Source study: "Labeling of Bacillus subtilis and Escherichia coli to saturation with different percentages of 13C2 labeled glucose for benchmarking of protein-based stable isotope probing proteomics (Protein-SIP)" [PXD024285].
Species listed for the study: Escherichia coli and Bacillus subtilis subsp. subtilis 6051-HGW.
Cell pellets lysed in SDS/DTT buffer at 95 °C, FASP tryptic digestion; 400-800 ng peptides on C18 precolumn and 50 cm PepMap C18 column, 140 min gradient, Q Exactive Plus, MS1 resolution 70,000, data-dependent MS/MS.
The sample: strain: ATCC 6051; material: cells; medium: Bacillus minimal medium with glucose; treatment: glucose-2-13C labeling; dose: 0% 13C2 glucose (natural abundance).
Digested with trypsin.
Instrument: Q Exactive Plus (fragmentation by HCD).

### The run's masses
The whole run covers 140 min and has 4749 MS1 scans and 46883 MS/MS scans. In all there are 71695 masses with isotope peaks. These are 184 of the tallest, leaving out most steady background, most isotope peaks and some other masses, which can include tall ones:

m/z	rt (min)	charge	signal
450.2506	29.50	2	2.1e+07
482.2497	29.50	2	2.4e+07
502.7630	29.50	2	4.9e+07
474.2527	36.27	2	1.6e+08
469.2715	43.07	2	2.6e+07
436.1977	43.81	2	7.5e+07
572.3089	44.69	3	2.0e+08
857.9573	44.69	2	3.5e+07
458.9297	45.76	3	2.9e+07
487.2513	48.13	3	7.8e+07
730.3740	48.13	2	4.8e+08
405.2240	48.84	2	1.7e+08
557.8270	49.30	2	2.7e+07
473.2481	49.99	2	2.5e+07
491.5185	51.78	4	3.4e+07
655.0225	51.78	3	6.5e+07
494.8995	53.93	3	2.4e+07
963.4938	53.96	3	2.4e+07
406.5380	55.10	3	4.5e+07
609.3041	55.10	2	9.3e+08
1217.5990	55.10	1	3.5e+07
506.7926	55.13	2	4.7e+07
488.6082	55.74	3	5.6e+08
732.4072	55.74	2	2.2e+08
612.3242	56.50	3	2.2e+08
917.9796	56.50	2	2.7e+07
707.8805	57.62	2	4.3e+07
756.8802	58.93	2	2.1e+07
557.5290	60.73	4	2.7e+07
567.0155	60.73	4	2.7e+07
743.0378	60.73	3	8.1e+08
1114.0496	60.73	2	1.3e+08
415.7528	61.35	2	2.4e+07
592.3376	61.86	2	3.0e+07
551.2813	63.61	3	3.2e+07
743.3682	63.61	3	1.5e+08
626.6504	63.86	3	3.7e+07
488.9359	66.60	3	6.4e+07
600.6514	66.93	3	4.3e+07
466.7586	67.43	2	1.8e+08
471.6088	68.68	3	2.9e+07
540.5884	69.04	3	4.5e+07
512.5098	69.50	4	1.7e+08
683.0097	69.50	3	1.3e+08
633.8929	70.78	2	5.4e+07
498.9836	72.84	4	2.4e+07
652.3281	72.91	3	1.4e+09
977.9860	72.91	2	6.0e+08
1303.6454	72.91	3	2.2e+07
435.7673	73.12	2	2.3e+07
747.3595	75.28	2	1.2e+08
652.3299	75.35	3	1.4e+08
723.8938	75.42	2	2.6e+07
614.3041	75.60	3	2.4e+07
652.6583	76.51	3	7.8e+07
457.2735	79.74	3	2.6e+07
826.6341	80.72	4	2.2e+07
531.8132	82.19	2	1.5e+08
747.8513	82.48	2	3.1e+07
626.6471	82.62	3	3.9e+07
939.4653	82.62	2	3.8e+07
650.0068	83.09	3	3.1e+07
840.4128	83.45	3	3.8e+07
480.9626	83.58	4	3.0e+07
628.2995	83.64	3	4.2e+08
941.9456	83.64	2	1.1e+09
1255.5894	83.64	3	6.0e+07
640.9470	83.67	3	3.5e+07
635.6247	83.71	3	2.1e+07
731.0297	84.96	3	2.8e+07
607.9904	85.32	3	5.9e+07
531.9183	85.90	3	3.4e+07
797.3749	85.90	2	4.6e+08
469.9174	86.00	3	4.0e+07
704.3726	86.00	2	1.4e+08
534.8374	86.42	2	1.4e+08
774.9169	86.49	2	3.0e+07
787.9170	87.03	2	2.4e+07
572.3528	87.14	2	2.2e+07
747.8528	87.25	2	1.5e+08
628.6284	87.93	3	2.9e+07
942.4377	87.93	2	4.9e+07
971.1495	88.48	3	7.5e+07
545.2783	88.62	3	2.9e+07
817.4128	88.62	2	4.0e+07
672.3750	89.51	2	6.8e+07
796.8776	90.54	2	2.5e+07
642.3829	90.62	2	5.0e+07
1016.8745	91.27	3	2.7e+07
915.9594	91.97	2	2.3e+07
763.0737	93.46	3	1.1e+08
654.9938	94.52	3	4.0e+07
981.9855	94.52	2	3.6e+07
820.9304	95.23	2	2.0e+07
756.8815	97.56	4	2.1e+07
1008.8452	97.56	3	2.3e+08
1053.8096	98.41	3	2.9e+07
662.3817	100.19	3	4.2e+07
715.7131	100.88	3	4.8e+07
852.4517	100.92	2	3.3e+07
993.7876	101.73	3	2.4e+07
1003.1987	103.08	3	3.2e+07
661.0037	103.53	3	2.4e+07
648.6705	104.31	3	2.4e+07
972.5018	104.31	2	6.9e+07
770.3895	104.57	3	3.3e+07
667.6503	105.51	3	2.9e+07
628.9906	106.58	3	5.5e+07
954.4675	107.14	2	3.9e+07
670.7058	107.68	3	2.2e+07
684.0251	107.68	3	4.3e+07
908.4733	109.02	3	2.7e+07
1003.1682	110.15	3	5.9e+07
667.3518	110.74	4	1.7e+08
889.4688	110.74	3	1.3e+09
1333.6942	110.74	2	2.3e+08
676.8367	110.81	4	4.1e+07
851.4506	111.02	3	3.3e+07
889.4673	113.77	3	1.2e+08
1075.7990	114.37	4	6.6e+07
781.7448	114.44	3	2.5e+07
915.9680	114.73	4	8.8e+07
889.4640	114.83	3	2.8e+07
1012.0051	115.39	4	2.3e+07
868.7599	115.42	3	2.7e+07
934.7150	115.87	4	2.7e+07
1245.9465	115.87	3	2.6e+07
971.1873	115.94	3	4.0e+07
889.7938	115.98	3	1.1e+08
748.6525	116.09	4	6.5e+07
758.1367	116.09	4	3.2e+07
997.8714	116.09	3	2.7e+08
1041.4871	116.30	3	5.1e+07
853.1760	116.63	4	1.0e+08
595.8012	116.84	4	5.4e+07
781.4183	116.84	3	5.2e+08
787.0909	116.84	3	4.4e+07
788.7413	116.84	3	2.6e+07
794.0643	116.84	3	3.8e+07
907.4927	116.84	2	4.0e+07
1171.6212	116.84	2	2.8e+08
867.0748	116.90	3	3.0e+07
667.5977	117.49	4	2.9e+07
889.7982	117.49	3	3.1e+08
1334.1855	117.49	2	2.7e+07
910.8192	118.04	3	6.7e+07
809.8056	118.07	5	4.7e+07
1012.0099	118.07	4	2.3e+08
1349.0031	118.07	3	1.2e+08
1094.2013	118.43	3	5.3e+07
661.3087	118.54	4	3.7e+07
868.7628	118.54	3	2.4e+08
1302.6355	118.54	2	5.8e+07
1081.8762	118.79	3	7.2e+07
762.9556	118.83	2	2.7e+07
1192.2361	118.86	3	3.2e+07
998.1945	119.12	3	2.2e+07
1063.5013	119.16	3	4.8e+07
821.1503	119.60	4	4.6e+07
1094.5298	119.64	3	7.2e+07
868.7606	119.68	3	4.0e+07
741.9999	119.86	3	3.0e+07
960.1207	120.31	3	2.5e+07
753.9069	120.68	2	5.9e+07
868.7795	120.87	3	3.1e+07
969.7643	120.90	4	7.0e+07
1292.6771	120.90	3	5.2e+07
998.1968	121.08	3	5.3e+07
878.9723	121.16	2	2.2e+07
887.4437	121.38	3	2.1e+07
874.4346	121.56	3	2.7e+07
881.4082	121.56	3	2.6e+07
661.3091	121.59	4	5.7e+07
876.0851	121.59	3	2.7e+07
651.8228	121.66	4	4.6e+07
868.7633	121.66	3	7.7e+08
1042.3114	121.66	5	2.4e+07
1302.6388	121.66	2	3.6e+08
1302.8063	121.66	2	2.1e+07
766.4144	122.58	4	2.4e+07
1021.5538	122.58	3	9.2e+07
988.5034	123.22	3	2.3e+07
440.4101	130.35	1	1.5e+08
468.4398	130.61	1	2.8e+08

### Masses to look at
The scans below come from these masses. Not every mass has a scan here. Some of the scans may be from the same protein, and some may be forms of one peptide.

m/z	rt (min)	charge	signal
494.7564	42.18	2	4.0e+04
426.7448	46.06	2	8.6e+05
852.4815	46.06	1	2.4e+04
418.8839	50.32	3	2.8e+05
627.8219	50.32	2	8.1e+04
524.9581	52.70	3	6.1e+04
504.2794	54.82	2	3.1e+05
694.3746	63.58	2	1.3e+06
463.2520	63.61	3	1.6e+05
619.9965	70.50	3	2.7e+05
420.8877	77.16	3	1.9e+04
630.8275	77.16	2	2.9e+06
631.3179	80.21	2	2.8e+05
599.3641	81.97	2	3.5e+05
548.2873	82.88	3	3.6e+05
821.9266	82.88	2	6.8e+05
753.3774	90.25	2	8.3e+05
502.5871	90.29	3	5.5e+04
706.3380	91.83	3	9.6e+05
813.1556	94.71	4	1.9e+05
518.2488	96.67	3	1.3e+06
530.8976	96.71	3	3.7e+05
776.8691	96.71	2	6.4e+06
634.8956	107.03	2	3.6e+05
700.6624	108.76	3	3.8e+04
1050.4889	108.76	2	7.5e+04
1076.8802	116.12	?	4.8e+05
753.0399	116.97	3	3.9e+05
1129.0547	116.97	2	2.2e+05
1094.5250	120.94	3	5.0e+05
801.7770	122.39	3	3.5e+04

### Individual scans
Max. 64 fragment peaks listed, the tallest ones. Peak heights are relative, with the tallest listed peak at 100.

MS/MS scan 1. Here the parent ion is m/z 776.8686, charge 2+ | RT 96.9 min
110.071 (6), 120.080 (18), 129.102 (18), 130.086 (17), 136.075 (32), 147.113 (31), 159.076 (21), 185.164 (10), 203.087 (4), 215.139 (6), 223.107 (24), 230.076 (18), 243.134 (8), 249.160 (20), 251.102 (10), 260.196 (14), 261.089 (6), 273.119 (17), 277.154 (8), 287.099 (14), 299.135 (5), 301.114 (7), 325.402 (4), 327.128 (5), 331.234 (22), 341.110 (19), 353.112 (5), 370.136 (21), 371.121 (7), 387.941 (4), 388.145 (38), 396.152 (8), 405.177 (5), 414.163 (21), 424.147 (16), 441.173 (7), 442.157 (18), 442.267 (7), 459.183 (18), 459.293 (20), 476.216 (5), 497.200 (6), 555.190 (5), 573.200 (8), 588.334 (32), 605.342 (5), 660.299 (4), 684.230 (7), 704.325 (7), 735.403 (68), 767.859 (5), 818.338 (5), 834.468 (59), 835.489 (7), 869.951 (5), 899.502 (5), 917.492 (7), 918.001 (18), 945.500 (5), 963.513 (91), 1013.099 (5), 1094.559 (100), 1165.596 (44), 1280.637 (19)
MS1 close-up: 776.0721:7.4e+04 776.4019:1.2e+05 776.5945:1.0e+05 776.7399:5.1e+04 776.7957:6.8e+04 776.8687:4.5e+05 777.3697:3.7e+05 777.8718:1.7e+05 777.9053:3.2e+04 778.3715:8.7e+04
Shortlist:
1) TGNDAMEVFEQALK: 99%
Source protein: Small ribosomal subunit protein uS7 (rpsG, P21469)
Matched peaks: 147.113 y1 +K, 260.196 y2 +L, 331.234 y3 +A, 459.293 y4 +Q, 588.334 y5 +E, 735.403 y6 +F, 834.468 y7 +V, 963.513 y8 +E, 1094.559 y9 +M, 1165.596 y10 +A, 159.076 b2 +TG, 273.119 b3 +N, 388.145 b4 +D, 459.183 b5 +A, 818.338 b8 +MEV, 129.102 y1-H2O, 130.086 y1-NH3, 442.267 y4-NH3, 945.500 y8-H2O, 370.136 b4-H2O, 371.121 b4-NH3, 441.173 b5-H2O, 442.157 b5-NH3, 573.200 b6-NH3, 767.859 precursor-H2O++, 203.087 internal AM, 230.076 internal ND, 261.089 internal ME, 287.099 internal GND, 301.114 internal NDA, 405.177 internal FEQ, 476.216 internal FEQA, 120.080 F immonium

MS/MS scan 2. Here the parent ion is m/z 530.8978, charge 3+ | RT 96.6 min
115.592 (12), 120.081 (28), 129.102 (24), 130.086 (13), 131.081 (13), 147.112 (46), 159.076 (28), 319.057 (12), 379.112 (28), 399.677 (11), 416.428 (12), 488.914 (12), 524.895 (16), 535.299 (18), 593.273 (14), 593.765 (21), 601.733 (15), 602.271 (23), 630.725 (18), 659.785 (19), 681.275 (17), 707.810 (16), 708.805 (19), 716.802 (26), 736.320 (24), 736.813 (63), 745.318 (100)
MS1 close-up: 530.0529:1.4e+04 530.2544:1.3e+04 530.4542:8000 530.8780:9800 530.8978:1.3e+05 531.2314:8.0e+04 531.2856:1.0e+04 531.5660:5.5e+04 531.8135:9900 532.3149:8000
Shortlist:
1) TGNDAMEVFEQALK, carrying a calcium ion in place of two protons (+37.947 Da) at an undetermined site: 40%
2) anything else: 60%
Source protein: Small ribosomal subunit protein uS7 (rpsG, P21469), if the peptide is right
Matched peaks: 147.112 y1 +K, 602.271 y10++, 659.785 y11++ +D, 716.802 y12++ +N, 745.318 y13++ +G, 159.076 b2 +TG, 129.102 y1-H2O, 130.086 y1-NH3, 131.081 a2, 524.895 precursor-H2O+++, 120.081 F immonium

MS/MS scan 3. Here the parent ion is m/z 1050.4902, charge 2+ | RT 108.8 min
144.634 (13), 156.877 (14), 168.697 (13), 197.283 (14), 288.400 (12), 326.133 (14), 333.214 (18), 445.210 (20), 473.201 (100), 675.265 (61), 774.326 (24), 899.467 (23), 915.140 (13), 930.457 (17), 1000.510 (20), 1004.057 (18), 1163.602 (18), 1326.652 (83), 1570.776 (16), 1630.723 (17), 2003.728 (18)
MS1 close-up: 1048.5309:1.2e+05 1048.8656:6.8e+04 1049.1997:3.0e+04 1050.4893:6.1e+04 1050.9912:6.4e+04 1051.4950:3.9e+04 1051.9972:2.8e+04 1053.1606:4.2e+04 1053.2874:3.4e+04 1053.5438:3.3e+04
Shortlist:
1) (pyro)-QVDFSDVYYTANHMIVSK: 90%
Source protein: Arginine-binding extracellular protein ArtP (artP, P54535)
Matched peaks: 333.214 y3 +VSK, 899.467 y8, 1000.510 y9 +T, 1163.602 y10 +Y, 1326.652 y11 +Y, 326.133 b3 +(pyro)-QVD, 473.201 b4 +F, 675.265 b6 +SD, 774.326 b7 +V, 445.210 a4

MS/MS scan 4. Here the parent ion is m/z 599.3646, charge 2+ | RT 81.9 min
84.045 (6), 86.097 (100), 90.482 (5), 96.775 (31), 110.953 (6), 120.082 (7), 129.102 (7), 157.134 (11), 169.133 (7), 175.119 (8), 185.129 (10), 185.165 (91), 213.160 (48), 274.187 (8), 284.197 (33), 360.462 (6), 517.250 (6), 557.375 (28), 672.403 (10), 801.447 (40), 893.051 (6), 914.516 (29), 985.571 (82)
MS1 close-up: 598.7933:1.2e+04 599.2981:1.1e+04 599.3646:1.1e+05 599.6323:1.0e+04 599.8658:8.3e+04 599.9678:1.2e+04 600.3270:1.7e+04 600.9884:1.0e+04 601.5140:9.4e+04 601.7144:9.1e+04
Shortlist:
1) VIAIEDGIIVR: 99%
Source protein: Cell division ATP-binding protein FtsE (ftsE, O34814)
Matched peaks: 175.119 y1 +R, 274.187 y2 +V, 557.375 y5 +GII, 672.403 y6 +D, 801.447 y7 +E, 985.571 y9 +AI, 213.160 b2 +VI, 284.197 b3 +A, 185.165 a2, 157.134 internal IA-CO, 185.129 internal IA, 84.045 E-H2O immonium, 86.097 L/I immonium

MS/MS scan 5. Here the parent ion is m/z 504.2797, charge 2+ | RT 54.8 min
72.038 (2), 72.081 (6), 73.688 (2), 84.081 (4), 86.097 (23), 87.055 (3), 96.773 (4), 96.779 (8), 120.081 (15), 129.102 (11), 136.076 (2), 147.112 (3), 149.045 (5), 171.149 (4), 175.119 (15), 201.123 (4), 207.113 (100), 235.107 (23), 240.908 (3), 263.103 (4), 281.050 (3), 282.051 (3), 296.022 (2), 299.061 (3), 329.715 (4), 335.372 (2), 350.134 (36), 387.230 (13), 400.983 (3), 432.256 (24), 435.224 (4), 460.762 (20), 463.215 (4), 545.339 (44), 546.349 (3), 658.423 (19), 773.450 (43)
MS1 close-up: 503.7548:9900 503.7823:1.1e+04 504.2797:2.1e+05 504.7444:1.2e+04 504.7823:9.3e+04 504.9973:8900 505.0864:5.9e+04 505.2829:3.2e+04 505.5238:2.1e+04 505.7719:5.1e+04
Shortlist:
1) SFDIIKER: 99%
Source protein: Small ribosomal subunit protein uS7 (rpsG, P21469)
Matched peaks: 175.119 y1 +R, 432.256 y3 +KE, 545.339 y4 +I, 658.423 y5 +I, 329.715 y5++, 773.450 y6 +D, 387.230 y6++, 460.762 y7++ +F, 235.107 b2 +SF, 350.134 b3 +D, 463.215 b4 +I, 207.113 a2, 435.224 a4, 263.103 internal FD, 84.081 K-NH3 immonium, 86.097 L/I immonium, 120.081 F immonium

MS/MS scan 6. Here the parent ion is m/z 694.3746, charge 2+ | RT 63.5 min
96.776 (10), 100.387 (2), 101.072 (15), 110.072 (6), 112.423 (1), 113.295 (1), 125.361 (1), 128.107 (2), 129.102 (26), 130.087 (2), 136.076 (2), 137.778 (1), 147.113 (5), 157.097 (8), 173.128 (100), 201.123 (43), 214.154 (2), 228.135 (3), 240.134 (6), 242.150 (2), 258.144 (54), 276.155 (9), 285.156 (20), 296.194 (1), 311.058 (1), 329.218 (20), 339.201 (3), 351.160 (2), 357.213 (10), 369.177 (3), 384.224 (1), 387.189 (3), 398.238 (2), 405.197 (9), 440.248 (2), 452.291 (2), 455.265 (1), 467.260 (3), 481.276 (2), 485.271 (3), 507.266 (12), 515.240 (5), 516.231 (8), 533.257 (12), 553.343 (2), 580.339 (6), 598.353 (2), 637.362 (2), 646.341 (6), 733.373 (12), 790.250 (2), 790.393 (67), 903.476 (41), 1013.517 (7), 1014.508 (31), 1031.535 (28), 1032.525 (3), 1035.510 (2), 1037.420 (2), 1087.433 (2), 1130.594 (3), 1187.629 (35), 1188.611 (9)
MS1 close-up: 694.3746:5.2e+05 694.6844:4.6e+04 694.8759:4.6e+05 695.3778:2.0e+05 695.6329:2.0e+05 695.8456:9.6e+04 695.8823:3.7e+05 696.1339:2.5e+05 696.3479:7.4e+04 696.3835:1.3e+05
Shortlist:
1) TVGVQLGSIQEEK: 99%
Source protein: Arginine-binding extracellular protein ArtP (artP, P54535)
Matched peaks: 147.113 y1 +K, 276.155 y2 +E, 405.197 y3 +E, 533.257 y4 +Q, 646.341 y5 +I, 733.373 y6 +S, 790.393 y7 +G, 903.476 y8 +L, 1031.535 y9 +Q, 1130.594 y10 +V, 1187.629 y11 +G, 201.123 b2 +TV, 258.144 b3 +G, 357.213 b4 +V, 485.271 b5 +Q, 598.353 b6 +L, 129.102 y1-H2O, 130.087 y1-NH3, 387.189 y3-H2O, 516.231 y4-NH3, 1013.517 y9-H2O, 1014.508 y9-NH3, 507.266 y9-H2O++, 240.134 b3-H2O, 339.201 b4-H2O, 467.260 b5-H2O, 580.339 b6-H2O, 637.362 b7-H2O, 173.128 a2, 329.218 a4, 157.097 internal VG, 214.154 internal QL-CO, 228.135 internal VQ, 242.150 internal QL, 285.156 internal GVQ, 384.224 internal VGVQ, 398.238 internal GVQL, 101.072 Q immonium

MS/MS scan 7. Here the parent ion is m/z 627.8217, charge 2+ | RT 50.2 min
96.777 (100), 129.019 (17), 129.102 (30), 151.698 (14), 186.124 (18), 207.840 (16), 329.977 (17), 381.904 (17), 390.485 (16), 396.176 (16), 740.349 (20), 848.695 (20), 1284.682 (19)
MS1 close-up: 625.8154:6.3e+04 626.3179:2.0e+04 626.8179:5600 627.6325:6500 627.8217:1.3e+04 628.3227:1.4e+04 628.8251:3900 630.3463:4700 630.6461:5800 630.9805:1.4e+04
Shortlist:
1) GKELSPEYGFK: 60%
2) anything else: 40%
Source protein: Arginine-binding extracellular protein ArtP (artP, P54535), if the peptide is right
Matched peaks: 740.349 y6, 186.124 b2 +GK, 129.102 y1-H2O

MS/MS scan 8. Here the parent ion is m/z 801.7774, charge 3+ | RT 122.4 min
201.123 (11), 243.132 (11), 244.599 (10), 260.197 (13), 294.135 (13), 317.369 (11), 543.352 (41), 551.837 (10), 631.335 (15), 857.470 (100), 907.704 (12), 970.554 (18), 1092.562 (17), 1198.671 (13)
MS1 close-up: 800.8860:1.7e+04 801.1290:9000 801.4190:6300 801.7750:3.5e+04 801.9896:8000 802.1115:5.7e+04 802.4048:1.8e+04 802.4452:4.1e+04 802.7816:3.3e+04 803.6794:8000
Shortlist:
1) LTVFENVAFALEVIGEQPSVIK: 90%
Source protein: Cell division ATP-binding protein FtsE (ftsE, O34814)
Matched peaks: 260.197 y2 +IK, 543.352 y5 +PSV, 857.470 y8 +GEQ, 970.554 y9 +I, 1198.671 y11 +EV, 1092.562 b10, 201.123 internal TV, 243.132 internal LE

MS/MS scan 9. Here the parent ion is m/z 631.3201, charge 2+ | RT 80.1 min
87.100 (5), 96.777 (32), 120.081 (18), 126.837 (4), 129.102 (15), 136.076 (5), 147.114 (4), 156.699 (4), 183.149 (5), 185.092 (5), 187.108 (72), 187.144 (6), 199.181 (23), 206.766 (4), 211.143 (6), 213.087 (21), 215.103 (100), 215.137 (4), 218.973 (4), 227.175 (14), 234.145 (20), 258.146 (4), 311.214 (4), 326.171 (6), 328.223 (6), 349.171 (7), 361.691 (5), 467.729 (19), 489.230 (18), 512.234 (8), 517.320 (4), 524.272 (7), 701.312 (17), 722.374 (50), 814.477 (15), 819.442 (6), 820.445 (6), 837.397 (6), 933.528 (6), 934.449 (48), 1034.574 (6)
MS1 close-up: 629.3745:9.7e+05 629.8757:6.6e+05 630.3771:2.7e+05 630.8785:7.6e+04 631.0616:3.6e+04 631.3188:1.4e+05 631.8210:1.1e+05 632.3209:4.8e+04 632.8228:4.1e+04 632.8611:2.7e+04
Shortlist:
1) DVLPDPIYN(deam)SK: 99%
Source protein: Small ribosomal subunit protein uS7 (rpsG, P21469)
Matched peaks: 147.114 y1 +K, 234.145 y2 +S, 349.171 y3 +N(deam), 512.234 y4 +Y, 722.374 y6 +PI, 361.691 y6++, 837.397 y7 +D, 934.449 y8 +P, 467.729 y8++, 524.272 y9++ +L, 215.103 b2 +DV, 129.102 y1-H2O, 187.108 a2, 183.149 internal LP-CO, 185.092 internal PD-CO, 211.143 internal LP, 213.087 internal PD, 326.171 internal LPD, 701.312 internal PDPIYN(deam), 136.076 Y immonium

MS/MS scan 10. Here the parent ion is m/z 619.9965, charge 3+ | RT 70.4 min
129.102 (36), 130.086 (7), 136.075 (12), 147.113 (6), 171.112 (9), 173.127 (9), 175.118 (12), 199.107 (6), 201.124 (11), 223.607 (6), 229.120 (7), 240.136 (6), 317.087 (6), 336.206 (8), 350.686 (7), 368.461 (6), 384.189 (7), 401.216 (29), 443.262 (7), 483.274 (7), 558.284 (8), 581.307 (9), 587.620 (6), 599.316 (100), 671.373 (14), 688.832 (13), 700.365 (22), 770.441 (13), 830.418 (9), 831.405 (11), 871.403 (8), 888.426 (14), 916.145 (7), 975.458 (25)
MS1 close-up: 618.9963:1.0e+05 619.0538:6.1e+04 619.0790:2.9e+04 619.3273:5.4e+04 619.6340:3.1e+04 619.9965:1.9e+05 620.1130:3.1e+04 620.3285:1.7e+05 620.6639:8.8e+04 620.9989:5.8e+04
Shortlist:
1) SKQVDLVLSGMTPTPER: 99%
Source protein: Arginine-binding extracellular protein ArtP (artP, P54535)
Matched peaks: 175.118 y1 +R, 401.216 y3 +PE, 599.316 y5 +PT, 700.365 y6 +T, 350.686 y6++, 831.405 y7 +M, 888.426 y8 +G, 975.458 y9 +S, 443.262 b4, 558.284 b5 +D, 671.373 b6 +L, 770.441 b7 +V, 384.189 y3-NH3, 581.307 y5-H2O, 871.403 y8-NH3, 199.107 b2-NH3, 173.127 internal LS-CO, 201.124 internal LS, 229.120 internal DL

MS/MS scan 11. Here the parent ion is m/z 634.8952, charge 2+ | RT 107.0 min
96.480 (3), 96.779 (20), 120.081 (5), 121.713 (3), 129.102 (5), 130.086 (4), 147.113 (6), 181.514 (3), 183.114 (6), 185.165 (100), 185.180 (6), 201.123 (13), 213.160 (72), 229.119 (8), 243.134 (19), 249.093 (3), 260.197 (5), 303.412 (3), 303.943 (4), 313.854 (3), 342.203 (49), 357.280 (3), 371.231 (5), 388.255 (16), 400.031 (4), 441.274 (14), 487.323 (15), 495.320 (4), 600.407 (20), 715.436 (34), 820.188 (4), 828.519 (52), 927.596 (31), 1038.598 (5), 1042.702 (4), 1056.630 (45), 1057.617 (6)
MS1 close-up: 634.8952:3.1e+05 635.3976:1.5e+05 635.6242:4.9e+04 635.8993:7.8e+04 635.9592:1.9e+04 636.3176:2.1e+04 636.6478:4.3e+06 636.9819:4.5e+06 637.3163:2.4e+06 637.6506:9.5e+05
Shortlist:
1) VLEVLDLVQLK: 99%
Source protein: Cell division ATP-binding protein FtsE (ftsE, O34814)
Matched peaks: 147.113 y1 +K, 260.197 y2 +L, 388.255 y3 +Q, 487.323 y4 +V, 600.407 y5 +L, 715.436 y6 +D, 828.519 y7 +L, 927.596 y8 +V, 1056.630 y9 +E, 213.160 b2 +VL, 342.203 b3 +E, 441.274 b4 +V, 129.102 y1-H2O, 130.086 y1-NH3, 371.231 y3-NH3, 185.165 a2, 201.123 internal EV-CO, 229.119 internal EV, 243.134 internal LE

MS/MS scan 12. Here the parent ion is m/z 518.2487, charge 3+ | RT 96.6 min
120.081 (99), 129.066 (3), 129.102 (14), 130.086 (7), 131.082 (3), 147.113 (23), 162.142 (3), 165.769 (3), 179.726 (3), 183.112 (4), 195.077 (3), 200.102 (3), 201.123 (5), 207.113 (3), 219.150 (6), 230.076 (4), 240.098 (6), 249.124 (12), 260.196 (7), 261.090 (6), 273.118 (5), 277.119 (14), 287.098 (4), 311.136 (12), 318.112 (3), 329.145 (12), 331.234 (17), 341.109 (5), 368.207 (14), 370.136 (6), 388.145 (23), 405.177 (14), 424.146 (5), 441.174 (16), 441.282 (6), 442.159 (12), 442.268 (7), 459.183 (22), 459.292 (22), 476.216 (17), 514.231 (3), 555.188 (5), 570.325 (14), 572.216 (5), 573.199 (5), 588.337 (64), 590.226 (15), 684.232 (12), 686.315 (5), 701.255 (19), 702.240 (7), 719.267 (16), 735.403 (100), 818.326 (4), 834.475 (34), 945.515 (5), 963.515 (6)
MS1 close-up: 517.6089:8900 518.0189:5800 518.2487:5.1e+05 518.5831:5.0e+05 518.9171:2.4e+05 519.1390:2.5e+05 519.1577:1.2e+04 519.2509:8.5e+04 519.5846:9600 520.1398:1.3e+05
Same neutral mass as scan 1, in a different charge state and at about the same time. Shared peaks include that scan's y1, y2, y3, y4, y5, y6, y7 and y8.
Shortlist:
1) TGNDAMEVFEQALK: 99%
Source protein: Small ribosomal subunit protein uS7 (rpsG, P21469)
Matched peaks: 147.113 y1 +K, 260.196 y2 +L, 331.234 y3 +A, 459.292 y4 +Q, 588.337 y5 +E, 735.403 y6 +F, 368.207 y6++, 834.475 y7 +V, 963.515 y8 +E, 273.118 b3 +TGN, 388.145 b4 +D, 459.183 b5 +A, 590.226 b6 +M, 719.267 b7 +E, 818.326 b8 +V, 129.102 y1-H2O, 130.086 y1-NH3, 441.282 y4-H2O, 442.268 y4-NH3, 570.325 y5-H2O, 945.515 y8-H2O, 370.136 b4-H2O, 441.174 b5-H2O, 442.159 b5-NH3, 572.216 b6-H2O, 573.199 b6-NH3, 701.255 b7-H2O, 702.240 b7-NH3, 131.082 a2, 200.102 internal QA, 230.076 internal ND, 249.124 internal FE-CO, 261.090 internal ME, 277.119 internal FE, 287.098 internal GND, 311.136 internal EQA-H2O, 318.112 internal DAM, 329.145 internal EQA, 405.177 internal FEQ, 476.216 internal FEQA, 120.081 F immonium

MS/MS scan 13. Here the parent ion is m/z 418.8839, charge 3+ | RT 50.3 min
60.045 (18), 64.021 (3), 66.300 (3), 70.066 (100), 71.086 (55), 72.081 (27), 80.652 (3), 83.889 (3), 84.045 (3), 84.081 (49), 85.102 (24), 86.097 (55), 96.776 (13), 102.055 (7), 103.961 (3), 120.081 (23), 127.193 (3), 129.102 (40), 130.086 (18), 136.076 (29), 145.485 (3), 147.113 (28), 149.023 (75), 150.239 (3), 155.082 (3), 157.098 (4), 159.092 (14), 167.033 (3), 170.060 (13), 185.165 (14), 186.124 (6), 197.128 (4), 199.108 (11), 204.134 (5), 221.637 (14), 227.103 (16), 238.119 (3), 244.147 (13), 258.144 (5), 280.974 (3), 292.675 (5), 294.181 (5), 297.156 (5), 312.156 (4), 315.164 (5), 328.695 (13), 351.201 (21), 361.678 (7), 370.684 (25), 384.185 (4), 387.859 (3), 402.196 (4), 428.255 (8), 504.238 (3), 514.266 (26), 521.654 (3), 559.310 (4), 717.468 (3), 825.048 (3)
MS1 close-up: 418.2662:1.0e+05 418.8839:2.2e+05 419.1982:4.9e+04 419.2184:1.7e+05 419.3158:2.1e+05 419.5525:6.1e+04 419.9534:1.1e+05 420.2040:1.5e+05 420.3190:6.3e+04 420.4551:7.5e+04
Shortlist:
1) GKELSPEYGFK: 99%
Source protein: Arginine-binding extracellular protein ArtP (artP, P54535)
Matched peaks: 147.113 y1 +K, 294.181 y2 +F, 351.201 y3 +G, 514.266 y4 +Y, 370.684 y6++ +PE, 186.124 b2 +GK, 315.164 b3 +E, 428.255 b4 +L, 258.144 b5++ +S, 129.102 y1-H2O, 130.086 y1-NH3, 361.678 y6-H2O++, 297.156 b3-H2O, 199.108 internal PE-CO, 227.103 internal PE, 60.045 S immonium, 70.066 P immonium, 84.045 E-H2O immonium, 84.081 K-NH3 immonium, 86.097 L/I immonium, 102.055 E immonium, 120.081 F immonium, 136.076 Y immonium

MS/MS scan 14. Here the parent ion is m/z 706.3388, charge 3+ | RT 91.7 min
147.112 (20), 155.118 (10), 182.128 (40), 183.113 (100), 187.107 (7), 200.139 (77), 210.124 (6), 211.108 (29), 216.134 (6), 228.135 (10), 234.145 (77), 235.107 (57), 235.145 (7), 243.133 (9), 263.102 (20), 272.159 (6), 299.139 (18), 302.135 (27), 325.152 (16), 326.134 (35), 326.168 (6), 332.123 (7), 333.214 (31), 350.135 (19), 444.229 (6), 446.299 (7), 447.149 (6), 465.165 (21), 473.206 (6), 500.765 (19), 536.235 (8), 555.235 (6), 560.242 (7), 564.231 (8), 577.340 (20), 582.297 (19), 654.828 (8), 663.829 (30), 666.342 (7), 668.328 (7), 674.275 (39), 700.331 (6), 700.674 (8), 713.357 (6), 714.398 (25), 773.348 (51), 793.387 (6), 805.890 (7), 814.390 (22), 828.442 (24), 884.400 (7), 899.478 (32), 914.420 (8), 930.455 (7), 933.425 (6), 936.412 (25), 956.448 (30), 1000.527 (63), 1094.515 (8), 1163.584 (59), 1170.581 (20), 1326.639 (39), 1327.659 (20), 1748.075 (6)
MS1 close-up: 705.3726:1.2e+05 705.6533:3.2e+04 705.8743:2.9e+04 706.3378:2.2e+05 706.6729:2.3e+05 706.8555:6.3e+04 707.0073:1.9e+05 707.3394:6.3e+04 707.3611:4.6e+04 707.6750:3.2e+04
Compared with scan 3, this peptide measures about 17.03 Da heavier. Recurring here: that scan's y3, y8, y9, y10 and y11.
Shortlist:
1) QVDFSDVYYTANHMIVSK: 99%
Source protein: Arginine-binding extracellular protein ArtP (artP, P54535)
Matched peaks: 147.112 y1 +K, 234.145 y2 +S, 333.214 y3 +V, 446.299 y4 +I, 577.340 y5 +M, 714.398 y6 +H, 828.442 y7 +N, 899.478 y8 +A, 1000.527 y9 +T, 500.765 y9++, 1163.584 y10 +Y, 582.297 y10++, 1326.639 y11 +Y, 663.829 y11++, 713.357 y12++ +V, 814.390 y14++ +SD, 228.135 b2 +QV, 216.134 y2-H2O, 654.828 y11-H2O++, 805.890 y14-NH3++, 210.124 b2-H2O, 211.108 b2-NH3, 325.152 b3-H2O, 326.134 b3-NH3, 473.206 b4-NH3, 560.242 b5-NH3, 674.275 b6-H2O, 773.348 b7-H2O, 936.412 b8-H2O, 884.400 b15-NH3++, 933.425 b16-H2O++, 200.139 a2, 700.331 precursor-H2O+++, 700.674 precursor-NH3+++, 187.107 internal VS, 235.107 internal FS, 263.102 internal DF, 302.135 internal SDV, 332.123 internal DFS-H2O, 350.135 internal DFS, 465.165 internal DFSD

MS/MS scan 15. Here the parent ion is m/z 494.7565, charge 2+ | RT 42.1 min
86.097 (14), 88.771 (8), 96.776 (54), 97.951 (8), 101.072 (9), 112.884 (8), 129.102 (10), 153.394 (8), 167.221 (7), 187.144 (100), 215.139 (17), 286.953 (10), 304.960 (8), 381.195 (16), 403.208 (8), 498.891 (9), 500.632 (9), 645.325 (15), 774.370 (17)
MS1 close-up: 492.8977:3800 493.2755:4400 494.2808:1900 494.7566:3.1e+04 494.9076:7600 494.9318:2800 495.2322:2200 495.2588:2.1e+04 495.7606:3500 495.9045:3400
Shortlist:
1) TLEEINNR: 90%
Source protein: Cell division ATP-binding protein FtsE (ftsE, O34814)
Matched peaks: 403.208 y3 +NNR, 645.325 y5 +EI, 774.370 y6 +E, 215.139 b2 +TL, 187.144 a2, 86.097 L/I immonium

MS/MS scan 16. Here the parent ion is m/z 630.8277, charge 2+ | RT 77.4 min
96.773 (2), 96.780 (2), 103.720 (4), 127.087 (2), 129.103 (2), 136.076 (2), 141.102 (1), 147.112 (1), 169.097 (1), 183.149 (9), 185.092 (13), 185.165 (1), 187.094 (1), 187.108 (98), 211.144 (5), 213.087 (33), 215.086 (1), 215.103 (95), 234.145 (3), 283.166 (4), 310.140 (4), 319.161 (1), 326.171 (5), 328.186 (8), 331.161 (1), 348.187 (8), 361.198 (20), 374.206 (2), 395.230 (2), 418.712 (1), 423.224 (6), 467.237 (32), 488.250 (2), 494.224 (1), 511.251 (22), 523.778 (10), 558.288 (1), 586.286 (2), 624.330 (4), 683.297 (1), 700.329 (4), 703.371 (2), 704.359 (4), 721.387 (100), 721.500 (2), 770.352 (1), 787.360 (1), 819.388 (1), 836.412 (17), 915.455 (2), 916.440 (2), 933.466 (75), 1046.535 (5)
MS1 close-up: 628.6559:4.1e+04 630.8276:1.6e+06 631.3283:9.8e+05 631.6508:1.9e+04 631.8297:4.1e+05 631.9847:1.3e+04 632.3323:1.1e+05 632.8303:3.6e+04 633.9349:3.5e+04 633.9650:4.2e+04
Compared with scan 9, the neutral mass is about 0.98 Da lighter. The peaks in common include that scan's b2, y1 and y2. Shifted by that mass, divided by the ion's charge: scan 9's y3 to 348.187, y4 to 511.251, y6 to 721.387, y6++ to 361.198, y7 to 836.412.
Shortlist:
1) DVLPDPIYNSK: 99%
Source protein: Small ribosomal subunit protein uS7 (rpsG, P21469)
Matched peaks: 147.112 y1 +K, 234.145 y2 +S, 348.187 y3 +N, 511.251 y4 +Y, 624.330 y5 +I, 721.387 y6 +P, 361.198 y6++, 836.412 y7 +D, 418.712 y7++, 933.466 y8 +P, 467.237 y8++, 523.778 y9++ +L, 215.103 b2 +DV, 328.186 b3 +L, 129.103 y1-H2O, 331.161 y3-NH3, 494.224 y4-NH3, 703.371 y6-H2O, 704.359 y6-NH3, 819.388 y7-NH3, 915.455 y8-H2O, 916.440 y8-NH3, 187.108 a2, 183.149 internal LP-CO, 185.092 internal PD-CO, 211.144 internal LP, 213.087 internal PD, 310.140 internal PDP, 326.171 internal LPD, 374.206 internal PIY, 423.224 internal LPDP, 488.250 internal PIYN, 586.286 internal PDPIY, 700.329 internal PDPIYN, 136.076 Y immonium

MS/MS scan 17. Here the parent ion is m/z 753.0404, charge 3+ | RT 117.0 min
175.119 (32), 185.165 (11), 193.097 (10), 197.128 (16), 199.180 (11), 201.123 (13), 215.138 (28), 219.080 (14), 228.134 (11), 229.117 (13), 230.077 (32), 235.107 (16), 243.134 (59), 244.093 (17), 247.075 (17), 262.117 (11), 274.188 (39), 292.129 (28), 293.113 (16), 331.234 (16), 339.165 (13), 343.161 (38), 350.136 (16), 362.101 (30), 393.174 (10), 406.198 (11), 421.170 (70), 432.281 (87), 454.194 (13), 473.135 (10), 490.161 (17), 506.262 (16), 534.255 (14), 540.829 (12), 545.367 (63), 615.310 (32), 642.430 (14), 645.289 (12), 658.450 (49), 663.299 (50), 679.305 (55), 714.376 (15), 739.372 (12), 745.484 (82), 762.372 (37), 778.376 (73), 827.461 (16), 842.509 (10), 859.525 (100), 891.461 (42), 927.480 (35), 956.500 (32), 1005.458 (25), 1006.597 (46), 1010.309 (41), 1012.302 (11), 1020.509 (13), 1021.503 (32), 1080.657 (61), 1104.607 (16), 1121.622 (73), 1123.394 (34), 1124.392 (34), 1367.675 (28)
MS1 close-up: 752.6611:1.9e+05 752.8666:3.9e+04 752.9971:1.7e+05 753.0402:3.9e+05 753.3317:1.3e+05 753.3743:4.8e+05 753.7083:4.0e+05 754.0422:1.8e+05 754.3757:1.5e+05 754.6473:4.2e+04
Shortlist:
1) AGYEIEVQDMDFNSLITALK: 99%
Source protein: Arginine-binding extracellular protein ArtP (artP, P54535)
Matched peaks: 331.234 y3 +ALK, 432.281 y4 +T, 545.367 y5 +I, 658.450 y6 +L, 745.484 y7 +S, 859.525 y8 +N, 1006.597 y9 +F, 1121.622 y10 +D, 1367.675 y12 +DM, 292.129 b3 +AGY, 421.170 b4 +E, 534.255 b5 +I, 663.299 b6 +E, 762.372 b7 +V, 1005.458 b9 +QD, 842.509 y8-NH3, 1104.607 y10-NH3, 739.372 y13-H2O++, 645.289 b6-H2O, 393.174 a4, 506.262 a5, 197.128 internal IT-H2O, 201.123 internal SL, 215.138 internal IT, 219.080 internal DM-CO, 228.134 internal VQ, 229.117 internal EV, 243.134 internal EI, 244.093 internal QD, 247.075 internal DM, 262.117 internal FN, 293.113 internal YE, 343.161 internal VQD, 350.136 internal GYE, 362.101 internal DMD, 406.198 internal YEI, 490.161 internal QDMD
Probably mixed in: C(cam)DM(ox)VDDEELLELVEM(ox)EVR/3 at m/z 752.66, with 175.119 y1, 274.188 y2, 679.305 y5, 778.376 y6, 891.461 y7, 1010.309 b8, 1020.509 y8, 1123.394 b9

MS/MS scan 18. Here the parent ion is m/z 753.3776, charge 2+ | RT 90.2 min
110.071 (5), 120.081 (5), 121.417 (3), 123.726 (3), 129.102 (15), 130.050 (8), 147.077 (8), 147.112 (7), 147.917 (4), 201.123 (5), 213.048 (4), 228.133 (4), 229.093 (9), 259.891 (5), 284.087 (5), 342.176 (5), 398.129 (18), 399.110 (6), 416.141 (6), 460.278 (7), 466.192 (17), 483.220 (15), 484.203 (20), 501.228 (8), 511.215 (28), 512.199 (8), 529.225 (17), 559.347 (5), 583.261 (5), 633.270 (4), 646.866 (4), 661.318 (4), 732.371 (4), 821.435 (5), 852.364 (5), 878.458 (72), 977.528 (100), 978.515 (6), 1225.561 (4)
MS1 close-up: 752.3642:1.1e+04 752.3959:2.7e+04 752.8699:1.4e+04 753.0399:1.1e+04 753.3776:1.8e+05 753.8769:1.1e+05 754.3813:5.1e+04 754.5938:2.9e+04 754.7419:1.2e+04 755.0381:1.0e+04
Shortlist:
1) EGDNIVGFDVELAK: 99%
Source protein: Arginine-binding extracellular protein ArtP (artP, P54535)
Matched peaks: 147.112 y1 +K, 460.278 y4 +ELA, 559.347 y5 +V, 821.435 y7 +FD, 878.458 y8 +G, 977.528 y9 +V, 416.141 b4, 529.225 b5 +I, 129.102 y1-H2O, 201.123 y2-NH3, 284.087 b3-H2O, 398.129 b4-H2O, 399.110 b4-NH3, 511.215 b5-H2O, 512.199 b5-NH3, 501.228 a5, 228.133 internal NI, 120.081 F immonium

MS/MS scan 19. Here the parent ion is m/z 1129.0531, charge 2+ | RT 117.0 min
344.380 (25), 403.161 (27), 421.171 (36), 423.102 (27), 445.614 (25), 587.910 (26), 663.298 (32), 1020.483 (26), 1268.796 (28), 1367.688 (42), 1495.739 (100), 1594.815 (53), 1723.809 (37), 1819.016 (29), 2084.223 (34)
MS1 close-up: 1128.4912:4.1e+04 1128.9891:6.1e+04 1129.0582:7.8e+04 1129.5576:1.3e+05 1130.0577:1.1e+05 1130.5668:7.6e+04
The same neutral mass as scan 17, in a different charge state and at about the same time. Recurring here: scan 17's b4, b6 and y12.
Shortlist:
1) AGYEIEVQDMDFNSLITALK: 60%
2) anything else: 40%
Source protein: Arginine-binding extracellular protein ArtP (artP, P54535), if the peptide is right
Matched peaks: 1367.688 y12, 1495.739 y13 +Q, 1594.815 y14 +V, 421.171 b4, 663.298 b6 +IE, 403.161 b4-H2O

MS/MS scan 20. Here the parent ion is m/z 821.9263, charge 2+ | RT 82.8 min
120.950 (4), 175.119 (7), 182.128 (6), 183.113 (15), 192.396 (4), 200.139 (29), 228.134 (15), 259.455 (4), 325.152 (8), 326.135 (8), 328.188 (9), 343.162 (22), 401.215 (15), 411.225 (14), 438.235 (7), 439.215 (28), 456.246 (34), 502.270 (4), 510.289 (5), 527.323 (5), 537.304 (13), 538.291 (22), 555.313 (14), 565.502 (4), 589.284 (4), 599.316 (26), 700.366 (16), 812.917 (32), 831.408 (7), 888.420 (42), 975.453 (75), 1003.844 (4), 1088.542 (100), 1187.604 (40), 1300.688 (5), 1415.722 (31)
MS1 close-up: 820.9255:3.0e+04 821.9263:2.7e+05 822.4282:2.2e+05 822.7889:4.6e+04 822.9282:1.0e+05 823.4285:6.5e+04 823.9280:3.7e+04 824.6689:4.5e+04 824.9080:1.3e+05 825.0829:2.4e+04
Compared with scan 10, the neutral mass is about 215.13 Da lighter. The peaks in common include scan 10's y1, y3, y5, y6, y7, y8 and y9. Moved by the same mass: that scan's b4 to 228.134 (b2 here), b5 to 343.162 (b3 here), b6 to 456.246 (b4 here), b7 to 555.313 (b5 here).
Shortlist:
1) QVDLVLSGMTPTPER: 99%
Source protein: Arginine-binding extracellular protein ArtP (artP, P54535)
Matched peaks: 175.119 y1 +R, 401.215 y3 +PE, 599.316 y5 +PT, 700.366 y6 +T, 831.408 y7 +M, 888.420 y8 +G, 975.453 y9 +S, 1088.542 y10 +L, 1187.604 y11 +V, 1300.688 y12 +L, 1415.722 y13 +D, 228.134 b2 +QV, 343.162 b3 +D, 456.246 b4 +L, 555.313 b5 +V, 325.152 b3-H2O, 326.135 b3-NH3, 438.235 b4-H2O, 439.215 b4-NH3, 537.304 b5-H2O, 538.291 b5-NH3, 200.139 a2, 812.917 precursor-H2O++, 328.188 internal VDL

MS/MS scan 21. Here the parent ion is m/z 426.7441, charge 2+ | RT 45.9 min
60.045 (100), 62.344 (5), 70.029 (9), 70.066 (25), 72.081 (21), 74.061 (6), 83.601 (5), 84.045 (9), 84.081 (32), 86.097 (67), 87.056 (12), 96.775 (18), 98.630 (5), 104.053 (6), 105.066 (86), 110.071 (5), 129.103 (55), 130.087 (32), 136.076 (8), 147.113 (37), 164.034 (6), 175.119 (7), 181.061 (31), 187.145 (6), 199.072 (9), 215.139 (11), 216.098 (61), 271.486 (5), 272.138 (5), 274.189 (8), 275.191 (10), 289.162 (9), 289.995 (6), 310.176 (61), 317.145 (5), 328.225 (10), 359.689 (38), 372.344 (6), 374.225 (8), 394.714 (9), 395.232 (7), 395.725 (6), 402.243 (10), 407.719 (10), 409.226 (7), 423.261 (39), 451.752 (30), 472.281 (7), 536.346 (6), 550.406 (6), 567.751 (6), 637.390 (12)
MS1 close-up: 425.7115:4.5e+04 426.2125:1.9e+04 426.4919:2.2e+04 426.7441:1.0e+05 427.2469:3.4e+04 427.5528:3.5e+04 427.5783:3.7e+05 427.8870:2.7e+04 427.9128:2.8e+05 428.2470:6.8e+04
Shortlist:
1) SQTILYK: 99%
Source protein: Small ribosomal subunit protein uS7 (rpsG, P21469)
Matched peaks: 147.113 y1 +K, 310.176 y2 +Y, 423.261 y3 +L, 536.346 y4 +I, 637.390 y5 +T, 216.098 b2 +SQ, 317.145 b3 +T, 129.103 y1-H2O, 130.087 y1-NH3, 374.225 y6-H2O++, 199.072 b2-NH3, 60.045 a1, 187.145 internal TI-CO, 215.139 internal TI, 328.225 internal TIL, 74.061 T immonium, 84.045 Q-NH3 immonium, 84.081 K-NH3 immonium, 86.097 L/I immonium, 136.076 Y immonium

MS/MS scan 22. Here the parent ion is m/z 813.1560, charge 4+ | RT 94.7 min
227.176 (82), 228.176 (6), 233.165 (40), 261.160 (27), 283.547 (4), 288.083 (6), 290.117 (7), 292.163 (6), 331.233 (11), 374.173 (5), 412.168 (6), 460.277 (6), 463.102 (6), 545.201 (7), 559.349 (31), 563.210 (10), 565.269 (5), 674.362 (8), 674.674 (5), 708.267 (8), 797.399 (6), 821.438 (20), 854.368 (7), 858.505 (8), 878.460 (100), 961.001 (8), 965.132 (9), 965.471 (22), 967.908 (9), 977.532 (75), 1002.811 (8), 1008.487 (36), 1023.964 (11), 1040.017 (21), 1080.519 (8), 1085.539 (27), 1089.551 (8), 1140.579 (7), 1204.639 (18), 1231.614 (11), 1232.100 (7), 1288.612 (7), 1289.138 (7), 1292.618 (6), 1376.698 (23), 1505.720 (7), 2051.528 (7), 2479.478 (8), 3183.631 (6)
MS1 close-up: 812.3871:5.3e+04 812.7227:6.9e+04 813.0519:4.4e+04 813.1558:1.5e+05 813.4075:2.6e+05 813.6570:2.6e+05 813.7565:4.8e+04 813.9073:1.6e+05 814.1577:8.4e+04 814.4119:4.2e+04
Relative to scan 18, the neutral mass is about 1743.85 Da heavier. The peaks in common include scan 18's y4, y5, y7, y8 and y9.
Shortlist:
1) LIMGTSADYKPFEYKEGDNIVGFDVELAK: 90%
Source protein: Arginine-binding extracellular protein ArtP (artP, P54535)
Matched peaks: 331.233 y3 +LAK, 460.277 y4 +E, 559.349 y5 +V, 821.438 y7 +FD, 878.460 y8 +G, 977.532 y9 +V, 1204.639 y11 +NI, 1376.698 y13 +GD, 1505.720 y14 +E, 1085.539 y19++, 1008.487 y27+++, 227.176 b2 +LI, 674.362 b7, 1080.519 b10 +DYK, 1288.612 b23++, 1140.579 y20-H2O++, 290.117 internal MGT, 292.163 internal YK

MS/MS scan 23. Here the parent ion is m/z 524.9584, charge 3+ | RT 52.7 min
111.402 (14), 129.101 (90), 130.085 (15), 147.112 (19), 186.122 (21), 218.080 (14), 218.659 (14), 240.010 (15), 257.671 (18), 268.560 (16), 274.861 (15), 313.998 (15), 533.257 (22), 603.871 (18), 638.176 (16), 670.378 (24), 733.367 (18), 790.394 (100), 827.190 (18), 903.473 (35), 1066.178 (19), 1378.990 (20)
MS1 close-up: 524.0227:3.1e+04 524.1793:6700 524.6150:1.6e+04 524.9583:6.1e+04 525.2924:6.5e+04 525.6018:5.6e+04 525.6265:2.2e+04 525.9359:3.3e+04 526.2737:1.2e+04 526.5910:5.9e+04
Relative to scan 6, this peptide measures about 185.12 Da heavier. The peaks in common include scan 6's y1, y4, y6, y7 and y8. Shifted by that mass: that scan's b5 to 670.378 (b7 here).
Shortlist:
1) GKTVGVQLGSIQEEK: 90%
Source protein: Arginine-binding extracellular protein ArtP (artP, P54535)
Matched peaks: 147.112 y1 +K, 533.257 y4 +QEE, 733.367 y6 +SI, 790.394 y7 +G, 903.473 y8 +L, 186.122 b2 +GK, 670.378 b7, 129.101 y1-H2O, 130.085 y1-NH3

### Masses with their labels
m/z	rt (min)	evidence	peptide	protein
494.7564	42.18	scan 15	TLEEINNR	ftsE
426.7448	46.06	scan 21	SQTILYK	rpsG
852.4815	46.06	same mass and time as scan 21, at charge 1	SQTILYK	rpsG
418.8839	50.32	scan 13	GKELSPEYGFK	artP
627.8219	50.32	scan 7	GKELSPEYGFK (uncertain)	artP, if the peptide is right
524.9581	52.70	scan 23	GKTVGVQLGSIQEEK	artP
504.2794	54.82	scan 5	SFDIIKER	rpsG
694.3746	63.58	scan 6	TVGVQLGSIQEEK	artP
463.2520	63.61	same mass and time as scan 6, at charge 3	TVGVQLGSIQEEK	artP
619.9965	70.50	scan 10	SKQVDLVLSGMTPTPER	artP
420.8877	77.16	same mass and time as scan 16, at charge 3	DVLPDPIYNSK	rpsG
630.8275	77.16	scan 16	DVLPDPIYNSK	rpsG
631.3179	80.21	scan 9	DVLPDPIYN(deam)SK	rpsG
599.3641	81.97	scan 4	VIAIEDGIIVR	ftsE
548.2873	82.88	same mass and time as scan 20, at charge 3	QVDLVLSGMTPTPER	artP
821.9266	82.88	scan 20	QVDLVLSGMTPTPER	artP
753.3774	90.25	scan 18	EGDNIVGFDVELAK	artP
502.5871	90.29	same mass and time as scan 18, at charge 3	EGDNIVGFDVELAK	artP
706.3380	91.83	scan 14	QVDFSDVYYTANHMIVSK	artP
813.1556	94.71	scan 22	LIMGTSADYKPFEYKEGDNIVGFDVELAK	artP
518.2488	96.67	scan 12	TGNDAMEVFEQALK	rpsG
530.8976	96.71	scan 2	TGNDAMEVFEQALK with a calcium ion in place of two protons (+37.947 Da); the site is not settled (only a guess)	rpsG, if the peptide is right
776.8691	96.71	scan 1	TGNDAMEVFEQALK	rpsG
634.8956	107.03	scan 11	VLEVLDLVQLK	ftsE
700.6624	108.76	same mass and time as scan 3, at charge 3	(pyro)-QVDFSDVYYTANHMIVSK	artP
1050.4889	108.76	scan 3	(pyro)-QVDFSDVYYTANHMIVSK	artP
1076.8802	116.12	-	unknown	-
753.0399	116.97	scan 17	AGYEIEVQDMDFNSLITALK	artP
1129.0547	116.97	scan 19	AGYEIEVQDMDFNSLITALK (uncertain)	artP, if the peptide is right
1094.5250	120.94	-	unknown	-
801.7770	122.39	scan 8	LTVFENVAFALEVIGEQPSVIK	ftsE

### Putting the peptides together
- Scans 1, 5, 9, 12, 16 and 21: 4 peptides of Small ribosomal subunit protein uS7 (rpsG, P21469). These scans cover residues 11-21 and 39-67 of its 156 residues. Scan 2 may belong here too.
- Scans 3, 6, 10, 13, 14, 17, 18, 20, 22 and 23: 9 peptides of Arginine-binding extracellular protein ArtP (artP, P54535). These scans cover residues 34-62, 68-104, 107-124 and 137-162 of its 255 residues. Scans 7 and 19 may belong here too.
- Scans 4, 8, 11 and 15: 4 peptides of Cell division ATP-binding protein FtsE (ftsE, O34814). These scans cover residues 94-115, 118-128, 179-186 and 207-217 of its 228 residues.